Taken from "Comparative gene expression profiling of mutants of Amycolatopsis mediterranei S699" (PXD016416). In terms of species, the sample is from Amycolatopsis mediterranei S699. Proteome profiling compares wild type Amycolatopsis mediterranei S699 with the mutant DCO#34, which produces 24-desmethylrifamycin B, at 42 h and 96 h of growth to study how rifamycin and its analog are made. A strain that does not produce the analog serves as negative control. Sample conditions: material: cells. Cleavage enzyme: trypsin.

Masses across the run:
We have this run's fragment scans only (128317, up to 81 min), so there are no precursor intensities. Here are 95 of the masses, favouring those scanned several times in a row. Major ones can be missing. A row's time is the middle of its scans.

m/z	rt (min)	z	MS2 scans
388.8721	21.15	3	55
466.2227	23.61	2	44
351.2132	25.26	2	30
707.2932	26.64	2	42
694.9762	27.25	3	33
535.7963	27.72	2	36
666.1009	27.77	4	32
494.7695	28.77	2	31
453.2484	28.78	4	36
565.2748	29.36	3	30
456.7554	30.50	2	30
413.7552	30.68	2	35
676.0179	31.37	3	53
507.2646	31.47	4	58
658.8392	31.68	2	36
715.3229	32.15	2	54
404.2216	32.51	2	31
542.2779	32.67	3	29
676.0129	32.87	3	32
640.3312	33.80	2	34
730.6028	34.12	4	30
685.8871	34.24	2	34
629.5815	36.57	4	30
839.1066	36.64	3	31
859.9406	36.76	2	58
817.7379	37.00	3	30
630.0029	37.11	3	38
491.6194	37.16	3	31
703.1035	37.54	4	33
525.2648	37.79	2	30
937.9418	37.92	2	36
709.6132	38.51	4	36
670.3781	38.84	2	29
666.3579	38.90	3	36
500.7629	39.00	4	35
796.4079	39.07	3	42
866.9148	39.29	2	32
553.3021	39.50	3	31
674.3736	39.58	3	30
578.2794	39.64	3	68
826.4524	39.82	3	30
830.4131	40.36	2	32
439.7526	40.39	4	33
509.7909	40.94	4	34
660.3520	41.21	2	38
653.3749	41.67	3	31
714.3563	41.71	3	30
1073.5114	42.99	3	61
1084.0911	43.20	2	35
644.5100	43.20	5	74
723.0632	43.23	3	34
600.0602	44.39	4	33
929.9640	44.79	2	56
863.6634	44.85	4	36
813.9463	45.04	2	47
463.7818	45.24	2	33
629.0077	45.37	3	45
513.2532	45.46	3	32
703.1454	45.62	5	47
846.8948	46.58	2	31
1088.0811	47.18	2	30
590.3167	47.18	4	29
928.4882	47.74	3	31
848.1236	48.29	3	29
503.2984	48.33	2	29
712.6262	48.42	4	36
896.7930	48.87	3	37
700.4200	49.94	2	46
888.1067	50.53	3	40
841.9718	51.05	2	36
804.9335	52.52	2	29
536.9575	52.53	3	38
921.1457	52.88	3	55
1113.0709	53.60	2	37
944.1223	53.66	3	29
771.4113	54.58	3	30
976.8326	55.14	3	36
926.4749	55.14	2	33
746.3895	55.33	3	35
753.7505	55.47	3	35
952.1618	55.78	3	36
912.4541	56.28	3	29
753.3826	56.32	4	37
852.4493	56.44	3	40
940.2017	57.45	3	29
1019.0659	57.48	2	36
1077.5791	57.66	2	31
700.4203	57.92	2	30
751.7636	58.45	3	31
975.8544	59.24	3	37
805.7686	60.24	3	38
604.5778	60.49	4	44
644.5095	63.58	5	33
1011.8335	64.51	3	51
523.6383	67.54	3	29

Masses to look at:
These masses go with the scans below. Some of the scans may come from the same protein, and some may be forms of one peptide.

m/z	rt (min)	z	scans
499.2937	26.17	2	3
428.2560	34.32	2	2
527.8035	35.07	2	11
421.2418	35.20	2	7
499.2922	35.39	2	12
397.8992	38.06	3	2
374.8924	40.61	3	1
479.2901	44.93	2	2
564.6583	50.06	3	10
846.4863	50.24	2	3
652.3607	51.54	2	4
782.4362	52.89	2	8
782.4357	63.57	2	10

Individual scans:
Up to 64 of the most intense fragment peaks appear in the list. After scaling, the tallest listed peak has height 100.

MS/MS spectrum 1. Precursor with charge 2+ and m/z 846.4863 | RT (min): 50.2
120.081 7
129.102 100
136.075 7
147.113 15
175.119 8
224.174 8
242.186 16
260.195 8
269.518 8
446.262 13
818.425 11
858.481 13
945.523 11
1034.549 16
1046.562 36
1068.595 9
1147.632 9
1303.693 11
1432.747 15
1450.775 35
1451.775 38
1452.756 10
Peak labels: 147.113 = y1 +K | 260.195 = y2 +I | 446.262 = y4 +DA | 858.481 = y8 | 945.523 = y9 +S | 1046.562 = y10 +T | 1303.693 = y13 +GSI | 1450.775 = y14 +F | 242.186 = b2 +KL | 1034.549 = b10 | 1147.632 = b11 +I | 1432.747 = b14 +VDA | 129.102 = y1-18 | 224.174 = b2-18 | 120.081 = Imm-F | 1451.775 = y14+i
Call: KLFGSITSAEIVDAIK
Certainty: 0.99
Other candidates: nothing close
Source protein: Large ribosomal subunit protein bL9 (rplI, A0A9R0P9W5)

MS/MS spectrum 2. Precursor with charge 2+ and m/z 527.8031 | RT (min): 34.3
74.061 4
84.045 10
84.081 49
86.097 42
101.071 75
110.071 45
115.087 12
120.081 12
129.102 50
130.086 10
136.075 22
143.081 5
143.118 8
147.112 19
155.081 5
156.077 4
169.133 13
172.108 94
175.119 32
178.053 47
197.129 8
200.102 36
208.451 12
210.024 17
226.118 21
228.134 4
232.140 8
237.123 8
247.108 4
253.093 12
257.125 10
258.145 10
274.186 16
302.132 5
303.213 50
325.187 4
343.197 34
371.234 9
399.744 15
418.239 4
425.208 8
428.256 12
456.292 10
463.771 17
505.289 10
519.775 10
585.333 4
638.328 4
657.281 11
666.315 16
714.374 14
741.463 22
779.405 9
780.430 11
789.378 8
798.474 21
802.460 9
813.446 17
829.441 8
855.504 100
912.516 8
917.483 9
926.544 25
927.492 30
Peak labels: 175.119 = y1 +R | 303.213 = y2 +K | 418.239 = y3 +D | 741.463 = y6 +PLL | 371.234 = y6(2+) | 798.474 = y7 +G | 399.744 = y7(2+) | 855.504 = y8 +G | 428.256 = y8(2+) | 926.544 = y9 +A | 463.771 = y9(2+) | 200.102 = b2 +[Carbamidomethyl]-AA | 257.125 = b3 +G | 101.071 = a1 | 172.108 = a2 | 155.081 = internal GP | 325.187 = internal GGPL | 84.081 = Imm-K-17 | 86.097 = Imm-L/I
Call: [Carbamidomethyl]-AAGGPLLDKR
Certainty: 0.80
Other candidates: nothing close
Source protein: Large ribosomal subunit protein bL9 (rplI, A0A9R0P9W5), if the peptide is right

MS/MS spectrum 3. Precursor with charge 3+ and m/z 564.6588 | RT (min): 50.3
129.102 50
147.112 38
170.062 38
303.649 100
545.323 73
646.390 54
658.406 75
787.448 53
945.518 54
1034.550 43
Same neutral mass as scan 1, in a different charge state and at about the same time. The peaks in common include that scan's b10, y1 and y9.
Peak labels: 147.112 = y1 +K | 545.323 = y5 | 658.406 = y6 +I | 787.448 = y7 +E | 945.518 = y9 +SA | 646.390 = b6 | 1034.550 = b10 | 129.102 = y1-18
Call: KLFGSITSAEIVDAIK
Certainty: 0.90
Other candidates: nothing close
Source protein: Large ribosomal subunit protein bL9 (rplI, A0A9R0P9W5)

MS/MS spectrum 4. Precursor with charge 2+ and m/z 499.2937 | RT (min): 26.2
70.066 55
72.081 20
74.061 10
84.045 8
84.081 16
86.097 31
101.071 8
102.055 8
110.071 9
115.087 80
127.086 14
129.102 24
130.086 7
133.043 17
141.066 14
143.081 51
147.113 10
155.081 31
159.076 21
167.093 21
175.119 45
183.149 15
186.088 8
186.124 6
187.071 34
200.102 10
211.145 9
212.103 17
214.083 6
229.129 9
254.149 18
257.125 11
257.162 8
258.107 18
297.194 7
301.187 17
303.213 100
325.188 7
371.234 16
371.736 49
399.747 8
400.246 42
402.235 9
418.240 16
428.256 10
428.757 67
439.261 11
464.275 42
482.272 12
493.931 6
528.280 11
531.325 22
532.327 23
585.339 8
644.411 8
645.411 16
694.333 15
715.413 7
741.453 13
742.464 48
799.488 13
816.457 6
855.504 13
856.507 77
Peak labels: 175.119 = y1 +R | 303.213 = y2 +K | 418.240 = y3 +D | 531.325 = y4 +L | 644.411 = y5 +L | 371.234 = y6(2+) +P | 399.747 = y7(2+) +G | 855.504 = y8 +G | 428.256 = y8(2+) | 143.081 = b2 +AA | 200.102 = b3 +G | 257.125 = b4 +G | 115.087 = a2 | 229.129 = a4 | 186.088 = internal AGG | 212.103 = internal GGP | 325.188 = internal GGPL | 70.066 = Imm-P | 84.081 = Imm-K-17 | 86.097 = Imm-L/I
Call: AAGGPLLDKR
Certainty: 0.99
Other candidates: nothing close
Source protein: Large ribosomal subunit protein bL9 (rplI, A0A9R0P9W5)
Probable second peptide in the scan: GEAAPGVVTGTAGKPGK (3+), giving 147.113 = y1 | 187.071 = b2 | 258.107 = b3 | 301.187 = y3 | 715.413 = y8 | 816.457 = y9

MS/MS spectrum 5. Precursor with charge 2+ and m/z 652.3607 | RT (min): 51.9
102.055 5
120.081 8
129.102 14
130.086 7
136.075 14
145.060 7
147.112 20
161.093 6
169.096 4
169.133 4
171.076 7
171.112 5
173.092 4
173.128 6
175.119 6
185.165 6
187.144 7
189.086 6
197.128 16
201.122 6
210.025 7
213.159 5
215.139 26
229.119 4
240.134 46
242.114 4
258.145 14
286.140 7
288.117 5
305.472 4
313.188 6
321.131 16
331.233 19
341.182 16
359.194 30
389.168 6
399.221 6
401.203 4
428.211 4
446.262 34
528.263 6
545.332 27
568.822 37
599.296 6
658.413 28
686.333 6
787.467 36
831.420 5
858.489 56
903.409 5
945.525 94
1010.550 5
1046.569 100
Against scan 3, the neutral mass is about 388.25 Da lighter. The peaks in common include scan 3's y1, y5, y6 and y9. Moved by the same mass: that scan's b6 to 258.145 (b3 here).
Peak labels: 147.112 = y1 +K | 331.233 = y3 +AI | 446.262 = y4 +D | 545.332 = y5 +V | 658.413 = y6 +I | 787.467 = y7 +E | 858.489 = y8 +A | 945.525 = y9 +S | 1046.569 = y10 +T | 145.060 = b2 +GS | 258.145 = b3 +I | 359.194 = b4 +T | 129.102 = y1-18 | 130.086 = y1-17 | 240.134 = b3-18 | 341.182 = b4-18 | 428.211 = b5-18 | 161.093 = internal TS-28 | 171.076 = internal TS-18 | 173.128 = internal SI-28 | 185.165 = internal IV-28 | 187.144 = internal IT-28 | 189.086 = internal TS | 197.128 = internal IT-18 | 201.122 = internal SI | 213.159 = internal IV | 215.139 = internal IT | 286.140 = internal VDA | 288.117 = internal SAE | 389.168 = internal TSAE | 399.221 = internal IVDA | 401.203 = internal SAEI | 102.055 = Imm-E
Call: GSITSAEIVDAIK
Certainty: 0.99
Other candidates: nothing close
Source protein: Large ribosomal subunit protein bL9 (rplI, A0A9R0P9W5)

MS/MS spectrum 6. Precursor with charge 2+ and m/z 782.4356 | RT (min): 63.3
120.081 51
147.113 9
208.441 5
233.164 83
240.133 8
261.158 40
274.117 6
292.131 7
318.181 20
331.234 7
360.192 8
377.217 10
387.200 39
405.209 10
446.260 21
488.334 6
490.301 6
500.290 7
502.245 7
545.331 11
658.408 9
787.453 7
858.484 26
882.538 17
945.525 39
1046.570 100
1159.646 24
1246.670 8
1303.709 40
Against scan 3, the neutral mass is about 128.10 Da lighter. Shared peaks include that scan's y1, y5, y6, y7 and y9.
Peak labels: 147.113 = y1 +K | 331.234 = y3 +AI | 446.260 = y4 +D | 545.331 = y5 +V | 658.408 = y6 +I | 787.453 = y7 +E | 858.484 = y8 +A | 945.525 = y9 +S | 1046.570 = y10 +T | 1159.646 = y11 +I | 1246.670 = y12 +S | 1303.709 = y13 +G | 261.158 = b2 +LF | 318.181 = b3 +G | 405.209 = b4 +S | 387.200 = b4-18 | 500.290 = b5-18 | 233.164 = a2 | 377.217 = a4 | 274.117 = internal FGS-18 | 292.131 = internal FGS | 120.081 = Imm-F
Call: LFGSITSAEIVDAIK
Certainty: 0.99
Other candidates: nothing close
Source protein: Large ribosomal subunit protein bL9 (rplI, A0A9R0P9W5)

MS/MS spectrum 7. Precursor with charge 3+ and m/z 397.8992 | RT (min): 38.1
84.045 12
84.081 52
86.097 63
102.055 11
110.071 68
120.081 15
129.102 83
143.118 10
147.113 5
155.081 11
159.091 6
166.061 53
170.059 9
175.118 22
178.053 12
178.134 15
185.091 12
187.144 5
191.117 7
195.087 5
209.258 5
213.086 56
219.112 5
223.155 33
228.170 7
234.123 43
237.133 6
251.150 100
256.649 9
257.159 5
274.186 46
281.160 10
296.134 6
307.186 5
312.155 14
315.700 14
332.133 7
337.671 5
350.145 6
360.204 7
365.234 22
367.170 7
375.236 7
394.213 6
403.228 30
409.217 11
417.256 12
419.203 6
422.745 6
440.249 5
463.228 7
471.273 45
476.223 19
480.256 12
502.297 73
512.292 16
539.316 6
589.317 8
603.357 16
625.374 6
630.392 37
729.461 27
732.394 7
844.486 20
Peak labels: 175.118 = y1 +R | 274.186 = y2 +V | 403.228 = y3 +E | 502.297 = y4 +V | 630.392 = y5 +K | 315.700 = y5(2+) | 729.461 = y6 +V | 365.234 = y6(2+) | 844.486 = y7 +D | 422.745 = y7(2+) | 471.273 = y8(2+) +P | 360.204 = y9(3+) +H | 251.150 = b2 +LH | 463.228 = b4 +PD | 257.159 = y2-17 | 307.186 = y5-17(2+) | 223.155 = a2 | 185.091 = internal PD-28 | 213.086 = internal PD | 228.170 = internal VK | 312.155 = internal PDV | 350.145 = internal HPD | 440.249 = internal PDVK | 539.316 = internal PDVKV | 84.045 = Imm-E-18 | 84.081 = Imm-K-17 | 86.097 = Imm-L/I | 102.055 = Imm-E | 110.071 = Imm-H
Call: LHPDVKVEVR
Certainty: 0.99
Other candidates: nothing close
Source protein: Large ribosomal subunit protein bL9 (rplI, A0A9R0P9W5)

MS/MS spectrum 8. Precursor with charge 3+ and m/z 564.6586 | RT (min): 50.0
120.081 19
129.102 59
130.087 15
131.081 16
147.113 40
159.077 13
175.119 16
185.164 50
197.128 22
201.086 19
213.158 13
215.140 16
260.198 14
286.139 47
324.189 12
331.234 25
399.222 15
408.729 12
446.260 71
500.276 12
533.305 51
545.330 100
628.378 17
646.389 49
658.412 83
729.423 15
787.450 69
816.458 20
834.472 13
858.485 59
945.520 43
Same precursor as scan 3 and at about the same time. Recurring here: scan 3's b6, y1, y5, y6, y7 and y9.
Peak labels: 147.113 = y1 +K | 260.198 = y2 +I | 331.234 = y3 +A | 446.260 = y4 +D | 545.330 = y5 +V | 658.412 = y6 +I | 787.450 = y7 +E | 858.485 = y8 +A | 945.520 = y9 +S | 533.305 = b5 | 646.389 = b6 +I | 834.472 = b8 +TS | 129.102 = y1-18 | 130.087 = y1-17 | 628.378 = b6-18 | 729.423 = b7-18 | 816.458 = b8-18 | 408.729 = b8-18(2+) | 131.081 = internal SA-28 | 159.077 = internal SA | 185.164 = internal IV-28 | 197.128 = internal IT-18 | 201.086 = internal AE | 213.158 = internal IV | 215.140 = internal IT | 286.139 = internal VDA | 399.222 = internal IVDA | 120.081 = Imm-F
Call: KLFGSITSAEIVDAIK
Certainty: 0.99
Other candidates: nothing close
Source protein: Large ribosomal subunit protein bL9 (rplI, A0A9R0P9W5)

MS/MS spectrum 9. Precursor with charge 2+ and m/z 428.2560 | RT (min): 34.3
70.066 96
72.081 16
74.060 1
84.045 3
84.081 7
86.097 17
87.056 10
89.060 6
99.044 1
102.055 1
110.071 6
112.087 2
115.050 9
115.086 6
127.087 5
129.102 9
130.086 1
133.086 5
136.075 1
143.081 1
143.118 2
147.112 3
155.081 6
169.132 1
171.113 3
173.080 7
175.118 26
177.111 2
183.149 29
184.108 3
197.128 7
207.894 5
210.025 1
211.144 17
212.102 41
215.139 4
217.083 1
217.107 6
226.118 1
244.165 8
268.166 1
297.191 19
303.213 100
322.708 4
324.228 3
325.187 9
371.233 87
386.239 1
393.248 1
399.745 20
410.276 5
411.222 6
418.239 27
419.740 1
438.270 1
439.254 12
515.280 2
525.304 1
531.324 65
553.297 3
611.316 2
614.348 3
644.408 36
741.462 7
Compared with scan 4, this peptide measures about 142.08 Da lighter. The peaks in common include that scan's y1, y2, y3, y4, y5, y6(2+) and y7(2+). Shifted by that mass: scan 4's b4 to 115.050 (b2 here).
Peak labels: 175.118 = y1 +R | 303.213 = y2 +K | 418.239 = y3 +D | 531.324 = y4 +L | 644.408 = y5 +L | 322.708 = y5(2+) | 741.462 = y6 +P | 371.233 = y6(2+) | 399.745 = y7(2+) +G | 115.050 = b2 +GG | 212.102 = b3 +P | 325.187 = b4 +L | 438.270 = b5 +L | 553.297 = b6 +D | 87.056 = a2 | 184.108 = a3 | 297.191 = a4 | 410.276 = a5 | 525.304 = a6 | 419.740 = p-17(2+) | 127.087 = internal GP-28 | 155.081 = internal GP | 183.149 = internal PL-28 | 211.144 = internal PL | 268.166 = internal GPL | 324.228 = internal PLL | 439.254 = internal PLLD | 70.066 = Imm-P | 84.081 = Imm-K-17 | 86.097 = Imm-L/I | 112.087 = Imm-R-17
Call: GGPLLDKR
Certainty: 0.99
Other candidates: nothing close
Source protein: Large ribosomal subunit protein bL9 (rplI, A0A9R0P9W5)

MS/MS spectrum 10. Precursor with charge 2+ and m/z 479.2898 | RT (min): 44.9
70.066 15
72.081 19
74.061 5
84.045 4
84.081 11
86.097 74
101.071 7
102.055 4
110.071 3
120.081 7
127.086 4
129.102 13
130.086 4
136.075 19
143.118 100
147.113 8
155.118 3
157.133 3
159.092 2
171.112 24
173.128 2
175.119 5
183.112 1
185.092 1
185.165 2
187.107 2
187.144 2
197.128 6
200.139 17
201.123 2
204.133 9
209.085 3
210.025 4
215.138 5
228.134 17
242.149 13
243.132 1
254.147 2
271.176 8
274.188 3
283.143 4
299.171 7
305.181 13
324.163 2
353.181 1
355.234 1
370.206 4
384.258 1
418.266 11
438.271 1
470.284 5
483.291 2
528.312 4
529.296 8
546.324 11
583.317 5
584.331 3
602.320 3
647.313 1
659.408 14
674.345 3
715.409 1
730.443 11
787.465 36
Peak labels: 147.113 = y1 +K | 204.133 = y2 +G | 305.181 = y3 +T | 418.266 = y4 +L | 546.324 = y5 +Q | 659.408 = y6 +I | 730.443 = y7 +A | 787.465 = y8 +G | 171.112 = b2 +GL | 228.134 = b3 +G | 299.171 = b4 +A | 129.102 = y1-18 | 130.086 = y1-17 | 187.107 = y2-17 | 528.312 = y5-18 | 529.296 = y5-17 | 143.118 = a2 | 200.139 = a3 | 271.176 = a4 | 470.284 = p-18(2+) | 187.144 = internal LT-28 | 197.128 = internal LT-18 | 215.138 = internal LT | 242.149 = internal IQ | 355.234 = internal IQL | 370.206 = internal GAIQ | 74.061 = Imm-T | 84.045 = Imm-Q-17 | 84.081 = Imm-K-17 | 86.097 = Imm-L/I | 101.071 = Imm-Q
Call: GLGAIQLTGK
Certainty: 0.99
Other candidates: nothing close
Source protein: Large ribosomal subunit protein bL9 (rplI, A0A9R0P9W5)

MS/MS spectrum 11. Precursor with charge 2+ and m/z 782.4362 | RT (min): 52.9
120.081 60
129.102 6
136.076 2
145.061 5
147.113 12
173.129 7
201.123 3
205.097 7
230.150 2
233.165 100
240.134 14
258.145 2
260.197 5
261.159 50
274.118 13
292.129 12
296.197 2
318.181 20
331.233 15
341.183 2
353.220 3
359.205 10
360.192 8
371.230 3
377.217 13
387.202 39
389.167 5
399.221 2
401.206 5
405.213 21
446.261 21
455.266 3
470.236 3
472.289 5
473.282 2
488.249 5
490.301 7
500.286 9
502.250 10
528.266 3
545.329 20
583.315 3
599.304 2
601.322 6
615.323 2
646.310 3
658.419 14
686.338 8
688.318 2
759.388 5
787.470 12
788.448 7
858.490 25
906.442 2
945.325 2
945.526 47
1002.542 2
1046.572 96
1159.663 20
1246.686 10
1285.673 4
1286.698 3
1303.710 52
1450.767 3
Same precursor as scan 6, but 10 min earlier. Shared peaks include that scan's y5, y6, y8, y9, y10, y11, y12 and y13.
Peak labels: 147.113 = y1 +K | 260.197 = y2 +I | 331.233 = y3 +A | 446.261 = y4 +D | 545.329 = y5 +V | 658.419 = y6 +I | 858.490 = y8 +AE | 945.526 = y9 +S | 1046.572 = y10 +T | 1159.663 = y11 +I | 1246.686 = y12 +S | 1303.710 = y13 +G | 1450.767 = y14 +F | 261.159 = b2 +LF | 318.181 = b3 +G | 405.213 = b4 +S | 129.102 = y1-18 | 387.202 = b4-18 | 500.286 = b5-18 | 233.165 = a2 | 377.217 = a4 | 145.061 = internal GS | 173.129 = internal SI-28 | 201.123 = internal SI | 205.097 = internal FG | 240.134 = internal GSI-18 | 258.145 = internal GSI | 274.118 = internal FGS-18 | 292.129 = internal FGS | 389.167 = internal TSAE | 399.221 = internal IVDA | 120.081 = Imm-F
Call: LFGSITSAEIVDAIK
Certainty: 0.99
Other candidates: nothing close
Source protein: Large ribosomal subunit protein bL9 (rplI, A0A9R0P9W5)

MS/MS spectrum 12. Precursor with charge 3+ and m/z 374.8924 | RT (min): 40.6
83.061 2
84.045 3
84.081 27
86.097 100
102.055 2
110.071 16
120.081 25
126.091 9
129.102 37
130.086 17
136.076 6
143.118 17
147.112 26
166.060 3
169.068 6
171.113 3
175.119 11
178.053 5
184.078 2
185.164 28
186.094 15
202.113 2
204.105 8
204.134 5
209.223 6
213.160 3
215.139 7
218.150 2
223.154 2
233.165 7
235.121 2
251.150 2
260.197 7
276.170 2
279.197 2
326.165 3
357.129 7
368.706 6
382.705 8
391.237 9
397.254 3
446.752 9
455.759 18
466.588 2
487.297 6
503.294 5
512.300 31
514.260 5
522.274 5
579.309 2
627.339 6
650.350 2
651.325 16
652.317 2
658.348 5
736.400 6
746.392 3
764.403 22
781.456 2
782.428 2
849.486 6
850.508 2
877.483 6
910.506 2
Peak labels: 147.112 = y1 +K | 260.197 = y2 +I | 397.254 = y3 +H | 391.237 = y6(2+) +LRD | 910.506 = y7 +E | 455.759 = y7(2+) | 512.300 = y8(2+) +I | 213.160 = b2 +VI | 129.102 = y1-18 | 130.086 = y1-17 | 446.752 = y7-18(2+) | 503.294 = y8-18(2+) | 185.164 = a2 | 223.154 = internal HI-28 | 251.150 = internal HI | 514.260 = internal ELRD | 522.274 = internal LRDH | 84.045 = Imm-E-18 | 84.081 = Imm-K-17 | 86.097 = Imm-L/I | 102.055 = Imm-E | 110.071 = Imm-H
Call: VIELRDHIK
Certainty: 0.99
Other candidates: nothing close
Source protein: Large ribosomal subunit protein bL9 (rplI, A0A9R0P9W5)

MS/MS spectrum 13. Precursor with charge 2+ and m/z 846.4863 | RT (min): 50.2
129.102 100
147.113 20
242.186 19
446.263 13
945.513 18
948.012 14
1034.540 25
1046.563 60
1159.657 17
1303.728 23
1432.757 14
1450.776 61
The same precursor as scan 1 and at about the same time. Shared peaks include that scan's b2, b10, b14, y1, y4, y9, y10 and y14.
Peak labels: 147.113 = y1 +K | 446.263 = y4 +DAI | 945.513 = y9 | 1046.563 = y10 +T | 1159.657 = y11 +I | 1303.728 = y13 +GS | 1450.776 = y14 +F | 242.186 = b2 +KL | 1034.540 = b10 | 1432.757 = b14 | 129.102 = y1-18
Call: KLFGSITSAEIVDAIK
Certainty: 0.99
Other candidates: nothing close
Source protein: Large ribosomal subunit protein bL9 (rplI, A0A9R0P9W5)

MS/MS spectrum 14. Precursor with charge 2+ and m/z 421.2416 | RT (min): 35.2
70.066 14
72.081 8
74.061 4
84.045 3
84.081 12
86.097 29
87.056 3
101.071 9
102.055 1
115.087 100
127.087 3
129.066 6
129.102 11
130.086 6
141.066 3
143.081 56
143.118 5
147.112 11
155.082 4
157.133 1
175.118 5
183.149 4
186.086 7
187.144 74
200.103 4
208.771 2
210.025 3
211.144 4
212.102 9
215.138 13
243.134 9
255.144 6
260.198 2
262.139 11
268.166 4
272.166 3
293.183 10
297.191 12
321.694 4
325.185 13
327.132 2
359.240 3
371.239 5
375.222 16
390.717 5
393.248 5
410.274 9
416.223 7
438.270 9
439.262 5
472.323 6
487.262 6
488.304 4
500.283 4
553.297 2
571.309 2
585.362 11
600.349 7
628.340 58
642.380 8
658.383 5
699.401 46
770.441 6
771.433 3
Compared with scan 4, the neutral mass is about 156.10 Da lighter. The peaks in common include that scan's b2 and b3. Shifted by that mass, divided by the ion's charge: scan 4's y2 to 147.112 (y1 here), y3 to 262.139 (y2 here), y4 to 375.222 (y3 here), y5 to 488.304 (y4 here), y6(2+) to 293.183 (y5(2+) here).
Peak labels: 147.112 = y1 +K | 262.139 = y2 +D | 375.222 = y3 +L | 488.304 = y4 +L | 585.362 = y5 +P | 293.183 = y5(2+) | 642.380 = y6 +G | 321.694 = y6(2+) | 699.401 = y7 +G | 770.441 = y8 +A | 143.081 = b2 +AA | 200.103 = b3 +G | 129.102 = y1-18 | 130.086 = y1-17 | 115.087 = a2 | 101.071 = internal AG-28 | 127.087 = internal GP-28 | 129.066 = internal AG | 155.082 = internal GP | 183.149 = internal PL-28 | 186.086 = internal AGG | 211.144 = internal PL | 212.102 = internal GGP | 268.166 = internal GPL | 325.185 = internal GGPL | 70.066 = Imm-P | 84.081 = Imm-K-17 | 86.097 = Imm-L/I
Call: AAGGPLLDK
Certainty: 0.99
Other candidates: nothing close
Source protein: Large ribosomal subunit protein bL9 (rplI, A0A9R0P9W5)

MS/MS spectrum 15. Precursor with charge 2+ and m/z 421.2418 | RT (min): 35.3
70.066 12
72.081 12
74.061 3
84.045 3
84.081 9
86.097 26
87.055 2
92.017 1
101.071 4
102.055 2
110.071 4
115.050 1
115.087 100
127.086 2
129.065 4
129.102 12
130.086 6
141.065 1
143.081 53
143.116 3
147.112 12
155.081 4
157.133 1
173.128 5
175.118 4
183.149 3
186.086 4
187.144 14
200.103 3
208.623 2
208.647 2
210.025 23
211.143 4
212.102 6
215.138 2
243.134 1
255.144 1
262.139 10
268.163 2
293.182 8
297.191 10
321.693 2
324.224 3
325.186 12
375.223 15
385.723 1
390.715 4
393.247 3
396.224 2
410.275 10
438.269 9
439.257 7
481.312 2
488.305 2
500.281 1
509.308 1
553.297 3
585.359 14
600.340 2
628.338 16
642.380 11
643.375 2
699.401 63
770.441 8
Same precursor as scan 14 and at about the same time. The peaks in common include that scan's y3, y4, y5, y5(2+), y6, y6(2+), y7 and y8.
Peak labels: 147.112 = y1 +K | 262.139 = y2 +D | 375.223 = y3 +L | 488.305 = y4 +L | 585.359 = y5 +P | 293.182 = y5(2+) | 642.380 = y6 +G | 321.693 = y6(2+) | 699.401 = y7 +G | 770.441 = y8 +A | 385.723 = y8(2+) | 143.081 = b2 +AA | 200.103 = b3 +G | 129.102 = y1-18 | 130.086 = y1-17 | 115.087 = a2 | 87.055 = internal GG-28 | 101.071 = internal AG-28 | 115.050 = internal GG | 127.086 = internal GP-28 | 129.065 = internal AG | 155.081 = internal GP | 183.149 = internal PL-28 | 186.086 = internal AGG | 211.143 = internal PL | 212.102 = internal GGP | 268.163 = internal GPL | 324.224 = internal PLL | 325.186 = internal GGPL | 439.257 = internal PLLD | 70.066 = Imm-P | 84.081 = Imm-K-17 | 86.097 = Imm-L/I
Call: AAGGPLLDK
Certainty: 0.99
Other candidates: nothing close
Source protein: Large ribosomal subunit protein bL9 (rplI, A0A9R0P9W5)

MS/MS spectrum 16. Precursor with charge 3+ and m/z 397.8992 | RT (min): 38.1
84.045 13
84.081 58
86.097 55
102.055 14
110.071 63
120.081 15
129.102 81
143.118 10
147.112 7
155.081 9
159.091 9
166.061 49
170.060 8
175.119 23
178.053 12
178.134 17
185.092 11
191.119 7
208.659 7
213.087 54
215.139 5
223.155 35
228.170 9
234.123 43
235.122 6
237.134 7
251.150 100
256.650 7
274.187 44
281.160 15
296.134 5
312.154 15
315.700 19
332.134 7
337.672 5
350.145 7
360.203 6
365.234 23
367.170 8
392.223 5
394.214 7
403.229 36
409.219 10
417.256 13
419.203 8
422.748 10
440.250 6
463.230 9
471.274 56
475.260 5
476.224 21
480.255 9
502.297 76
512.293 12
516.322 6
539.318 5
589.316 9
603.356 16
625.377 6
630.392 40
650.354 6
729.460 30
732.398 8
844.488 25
Same precursor as scan 7 and at about the same time. The peaks in common include scan 7's y5, y5(2+), y6, y6(2+), y7, y7(2+), y8(2+) and y9(3+).
Peak labels: 175.119 = y1 +R | 274.187 = y2 +V | 403.229 = y3 +E | 502.297 = y4 +V | 630.392 = y5 +K | 315.700 = y5(2+) | 729.460 = y6 +V | 365.234 = y6(2+) | 844.488 = y7 +D | 422.748 = y7(2+) | 471.274 = y8(2+) +P | 360.203 = y9(3+) +H | 251.150 = b2 +LH | 463.230 = b4 +PD | 223.155 = a2 | 392.223 = p-17(3+) | 185.092 = internal PD-28 | 213.087 = internal PD | 228.170 = internal VK | 312.154 = internal PDV | 350.145 = internal HPD | 440.250 = internal PDVK | 539.318 = internal PDVKV | 84.045 = Imm-E-18 | 84.081 = Imm-K-17 | 86.097 = Imm-L/I | 102.055 = Imm-E | 110.071 = Imm-H
Call: LHPDVKVEVR
Certainty: 0.99
Other candidates: nothing close
Source protein: Large ribosomal subunit protein bL9 (rplI, A0A9R0P9W5)

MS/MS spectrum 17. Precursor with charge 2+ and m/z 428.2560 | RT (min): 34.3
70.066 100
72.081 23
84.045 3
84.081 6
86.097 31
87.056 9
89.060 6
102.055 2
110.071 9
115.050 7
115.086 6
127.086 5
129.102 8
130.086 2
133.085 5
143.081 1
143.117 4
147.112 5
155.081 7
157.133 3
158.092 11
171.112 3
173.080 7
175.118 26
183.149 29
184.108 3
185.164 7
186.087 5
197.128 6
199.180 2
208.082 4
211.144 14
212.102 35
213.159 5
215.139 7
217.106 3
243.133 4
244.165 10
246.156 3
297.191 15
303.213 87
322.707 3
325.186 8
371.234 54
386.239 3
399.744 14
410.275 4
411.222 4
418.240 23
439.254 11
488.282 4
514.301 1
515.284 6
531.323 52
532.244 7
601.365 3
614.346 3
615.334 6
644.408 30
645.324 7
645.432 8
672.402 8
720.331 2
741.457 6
Same precursor as scan 9 and at about the same time. Recurring here: that scan's y2, y3, y4, y5, y5(2+), y6, y6(2+) and y7(2+).
Peak labels: 175.118 = y1 +R | 303.213 = y2 +K | 418.240 = y3 +D | 531.323 = y4 +L | 644.408 = y5 +L | 322.707 = y5(2+) | 741.457 = y6 +P | 371.234 = y6(2+) | 399.744 = y7(2+) +G | 115.050 = b2 +GG | 212.102 = b3 +P | 325.186 = b4 +L | 158.092 = y1-17 | 514.301 = y4-17 | 87.056 = a2 | 184.108 = a3 | 297.191 = a4 | 127.086 = internal GP-28 | 155.081 = internal GP | 183.149 = internal PL-28 | 211.144 = internal PL | 439.254 = internal PLLD | 70.066 = Imm-P | 84.081 = Imm-K-17 | 86.097 = Imm-L/I
Call: GGPLLDKR
Certainty: 0.99
Other candidates: nothing close
Source protein: Large ribosomal subunit protein bL9 (rplI, A0A9R0P9W5)

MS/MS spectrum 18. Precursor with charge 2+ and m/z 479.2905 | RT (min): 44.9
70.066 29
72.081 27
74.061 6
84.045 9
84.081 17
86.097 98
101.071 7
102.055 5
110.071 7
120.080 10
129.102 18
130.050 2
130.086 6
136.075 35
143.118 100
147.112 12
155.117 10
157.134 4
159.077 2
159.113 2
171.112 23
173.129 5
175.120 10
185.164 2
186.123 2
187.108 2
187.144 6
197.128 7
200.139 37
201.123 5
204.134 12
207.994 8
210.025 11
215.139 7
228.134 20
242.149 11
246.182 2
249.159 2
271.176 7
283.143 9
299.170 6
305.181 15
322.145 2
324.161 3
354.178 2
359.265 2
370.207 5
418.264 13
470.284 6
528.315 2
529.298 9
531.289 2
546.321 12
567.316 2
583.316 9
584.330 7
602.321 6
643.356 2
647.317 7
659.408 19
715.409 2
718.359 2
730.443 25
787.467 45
Same precursor as scan 10 and at about the same time. Shared peaks include scan 10's y1, y2, y3, y4, y5, y6, y7 and y8.
Peak labels: 147.112 = y1 +K | 204.134 = y2 +G | 305.181 = y3 +T | 418.264 = y4 +L | 546.321 = y5 +Q | 659.408 = y6 +I | 730.443 = y7 +A | 787.467 = y8 +G | 171.112 = b2 +GL | 228.134 = b3 +G | 299.170 = b4 +A | 129.102 = y1-18 | 130.086 = y1-17 | 186.123 = y2-18 | 187.108 = y2-17 | 528.315 = y5-18 | 529.298 = y5-17 | 143.118 = a2 | 200.139 = a3 | 271.176 = a4 | 470.284 = p-18(2+) | 159.077 = internal TG | 187.144 = internal LT-28 | 197.128 = internal LT-18 | 215.139 = internal LT | 242.149 = internal IQ | 370.207 = internal GAIQ | 74.061 = Imm-T | 84.045 = Imm-Q-17 | 84.081 = Imm-K-17 | 86.097 = Imm-L/I | 101.071 = Imm-Q
Call: GLGAIQLTGK
Certainty: 0.99
Other candidates: nothing close
Source protein: Large ribosomal subunit protein bL9 (rplI, A0A9R0P9W5)

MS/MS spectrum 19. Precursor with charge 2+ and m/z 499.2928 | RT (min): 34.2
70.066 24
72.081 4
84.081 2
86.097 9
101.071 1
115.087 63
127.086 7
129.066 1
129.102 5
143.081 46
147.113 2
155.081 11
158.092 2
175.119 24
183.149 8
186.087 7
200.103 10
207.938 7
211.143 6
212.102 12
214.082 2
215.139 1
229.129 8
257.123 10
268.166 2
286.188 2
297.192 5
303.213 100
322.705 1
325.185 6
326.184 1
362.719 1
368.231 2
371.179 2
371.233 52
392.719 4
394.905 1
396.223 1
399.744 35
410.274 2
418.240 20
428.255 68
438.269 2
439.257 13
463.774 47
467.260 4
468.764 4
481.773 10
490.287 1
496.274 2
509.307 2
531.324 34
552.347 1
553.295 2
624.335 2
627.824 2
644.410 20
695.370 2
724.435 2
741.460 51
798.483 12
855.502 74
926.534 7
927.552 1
Same precursor as scan 4, but 8 min later. Shared peaks include that scan's y2, y3, y4, y5, y6(2+), y7(2+), y8 and y8(2+).
Peak labels: 175.119 = y1 +R | 303.213 = y2 +K | 418.240 = y3 +D | 531.324 = y4 +L | 644.410 = y5 +L | 322.705 = y5(2+) | 741.460 = y6 +P | 371.233 = y6(2+) | 798.483 = y7 +G | 399.744 = y7(2+) | 855.502 = y8 +G | 428.255 = y8(2+) | 926.534 = y9 +A | 463.774 = y9(2+) | 143.081 = b2 +AA | 200.103 = b3 +G | 257.123 = b4 +G | 467.260 = b6 +PL | 695.370 = b8 +LD | 158.092 = y1-17 | 286.188 = y2-17 | 724.435 = y6-17 | 362.719 = y6-17(2+) | 115.087 = a2 | 229.129 = a4 | 490.287 = p-18(2+) | 101.071 = internal AG-28 | 127.086 = internal GP-28 | 129.066 = internal AG | 155.081 = internal GP | 183.149 = internal PL-28 | 186.087 = internal AGG | 211.143 = internal PL | 212.102 = internal GGP | 268.166 = internal GPL | 325.185 = internal GGPL | 439.257 = internal PLLD | 70.066 = Imm-P | 84.081 = Imm-K-17 | 86.097 = Imm-L/I
Call: AAGGPLLDKR
Certainty: 0.99
Other candidates: nothing close
Source protein: Large ribosomal subunit protein bL9 (rplI, A0A9R0P9W5)

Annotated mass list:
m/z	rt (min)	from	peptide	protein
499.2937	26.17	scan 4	AAGGPLLDKR	rplI
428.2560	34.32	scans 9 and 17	GGPLLDKR	rplI
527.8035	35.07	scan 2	[Carbamidomethyl]-AAGGPLLDKR (uncertain)	rplI, if the peptide is right
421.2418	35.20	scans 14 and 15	AAGGPLLDK	rplI
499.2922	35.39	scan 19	AAGGPLLDKR	rplI
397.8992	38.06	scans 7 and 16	LHPDVKVEVR	rplI
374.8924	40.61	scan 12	VIELRDHIK	rplI
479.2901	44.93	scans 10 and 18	GLGAIQLTGK	rplI
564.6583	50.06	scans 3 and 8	KLFGSITSAEIVDAIK	rplI
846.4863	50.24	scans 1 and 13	KLFGSITSAEIVDAIK	rplI
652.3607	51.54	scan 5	GSITSAEIVDAIK	rplI
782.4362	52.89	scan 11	LFGSITSAEIVDAIK	rplI
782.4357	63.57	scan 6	LFGSITSAEIVDAIK	rplI

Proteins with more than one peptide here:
- Scans 1, 3, 4, 5, 6, 7, 8, 9, 10, 11, 12, 13, 14, 15, 16, 17, 18 and 19: 9 peptides of Large ribosomal subunit protein bL9 (rplI, A0A9R0P9W5). These scans cover residues 75-84, 91-125 and 136-145 of its 154 residues. Scan 2 may belong here too.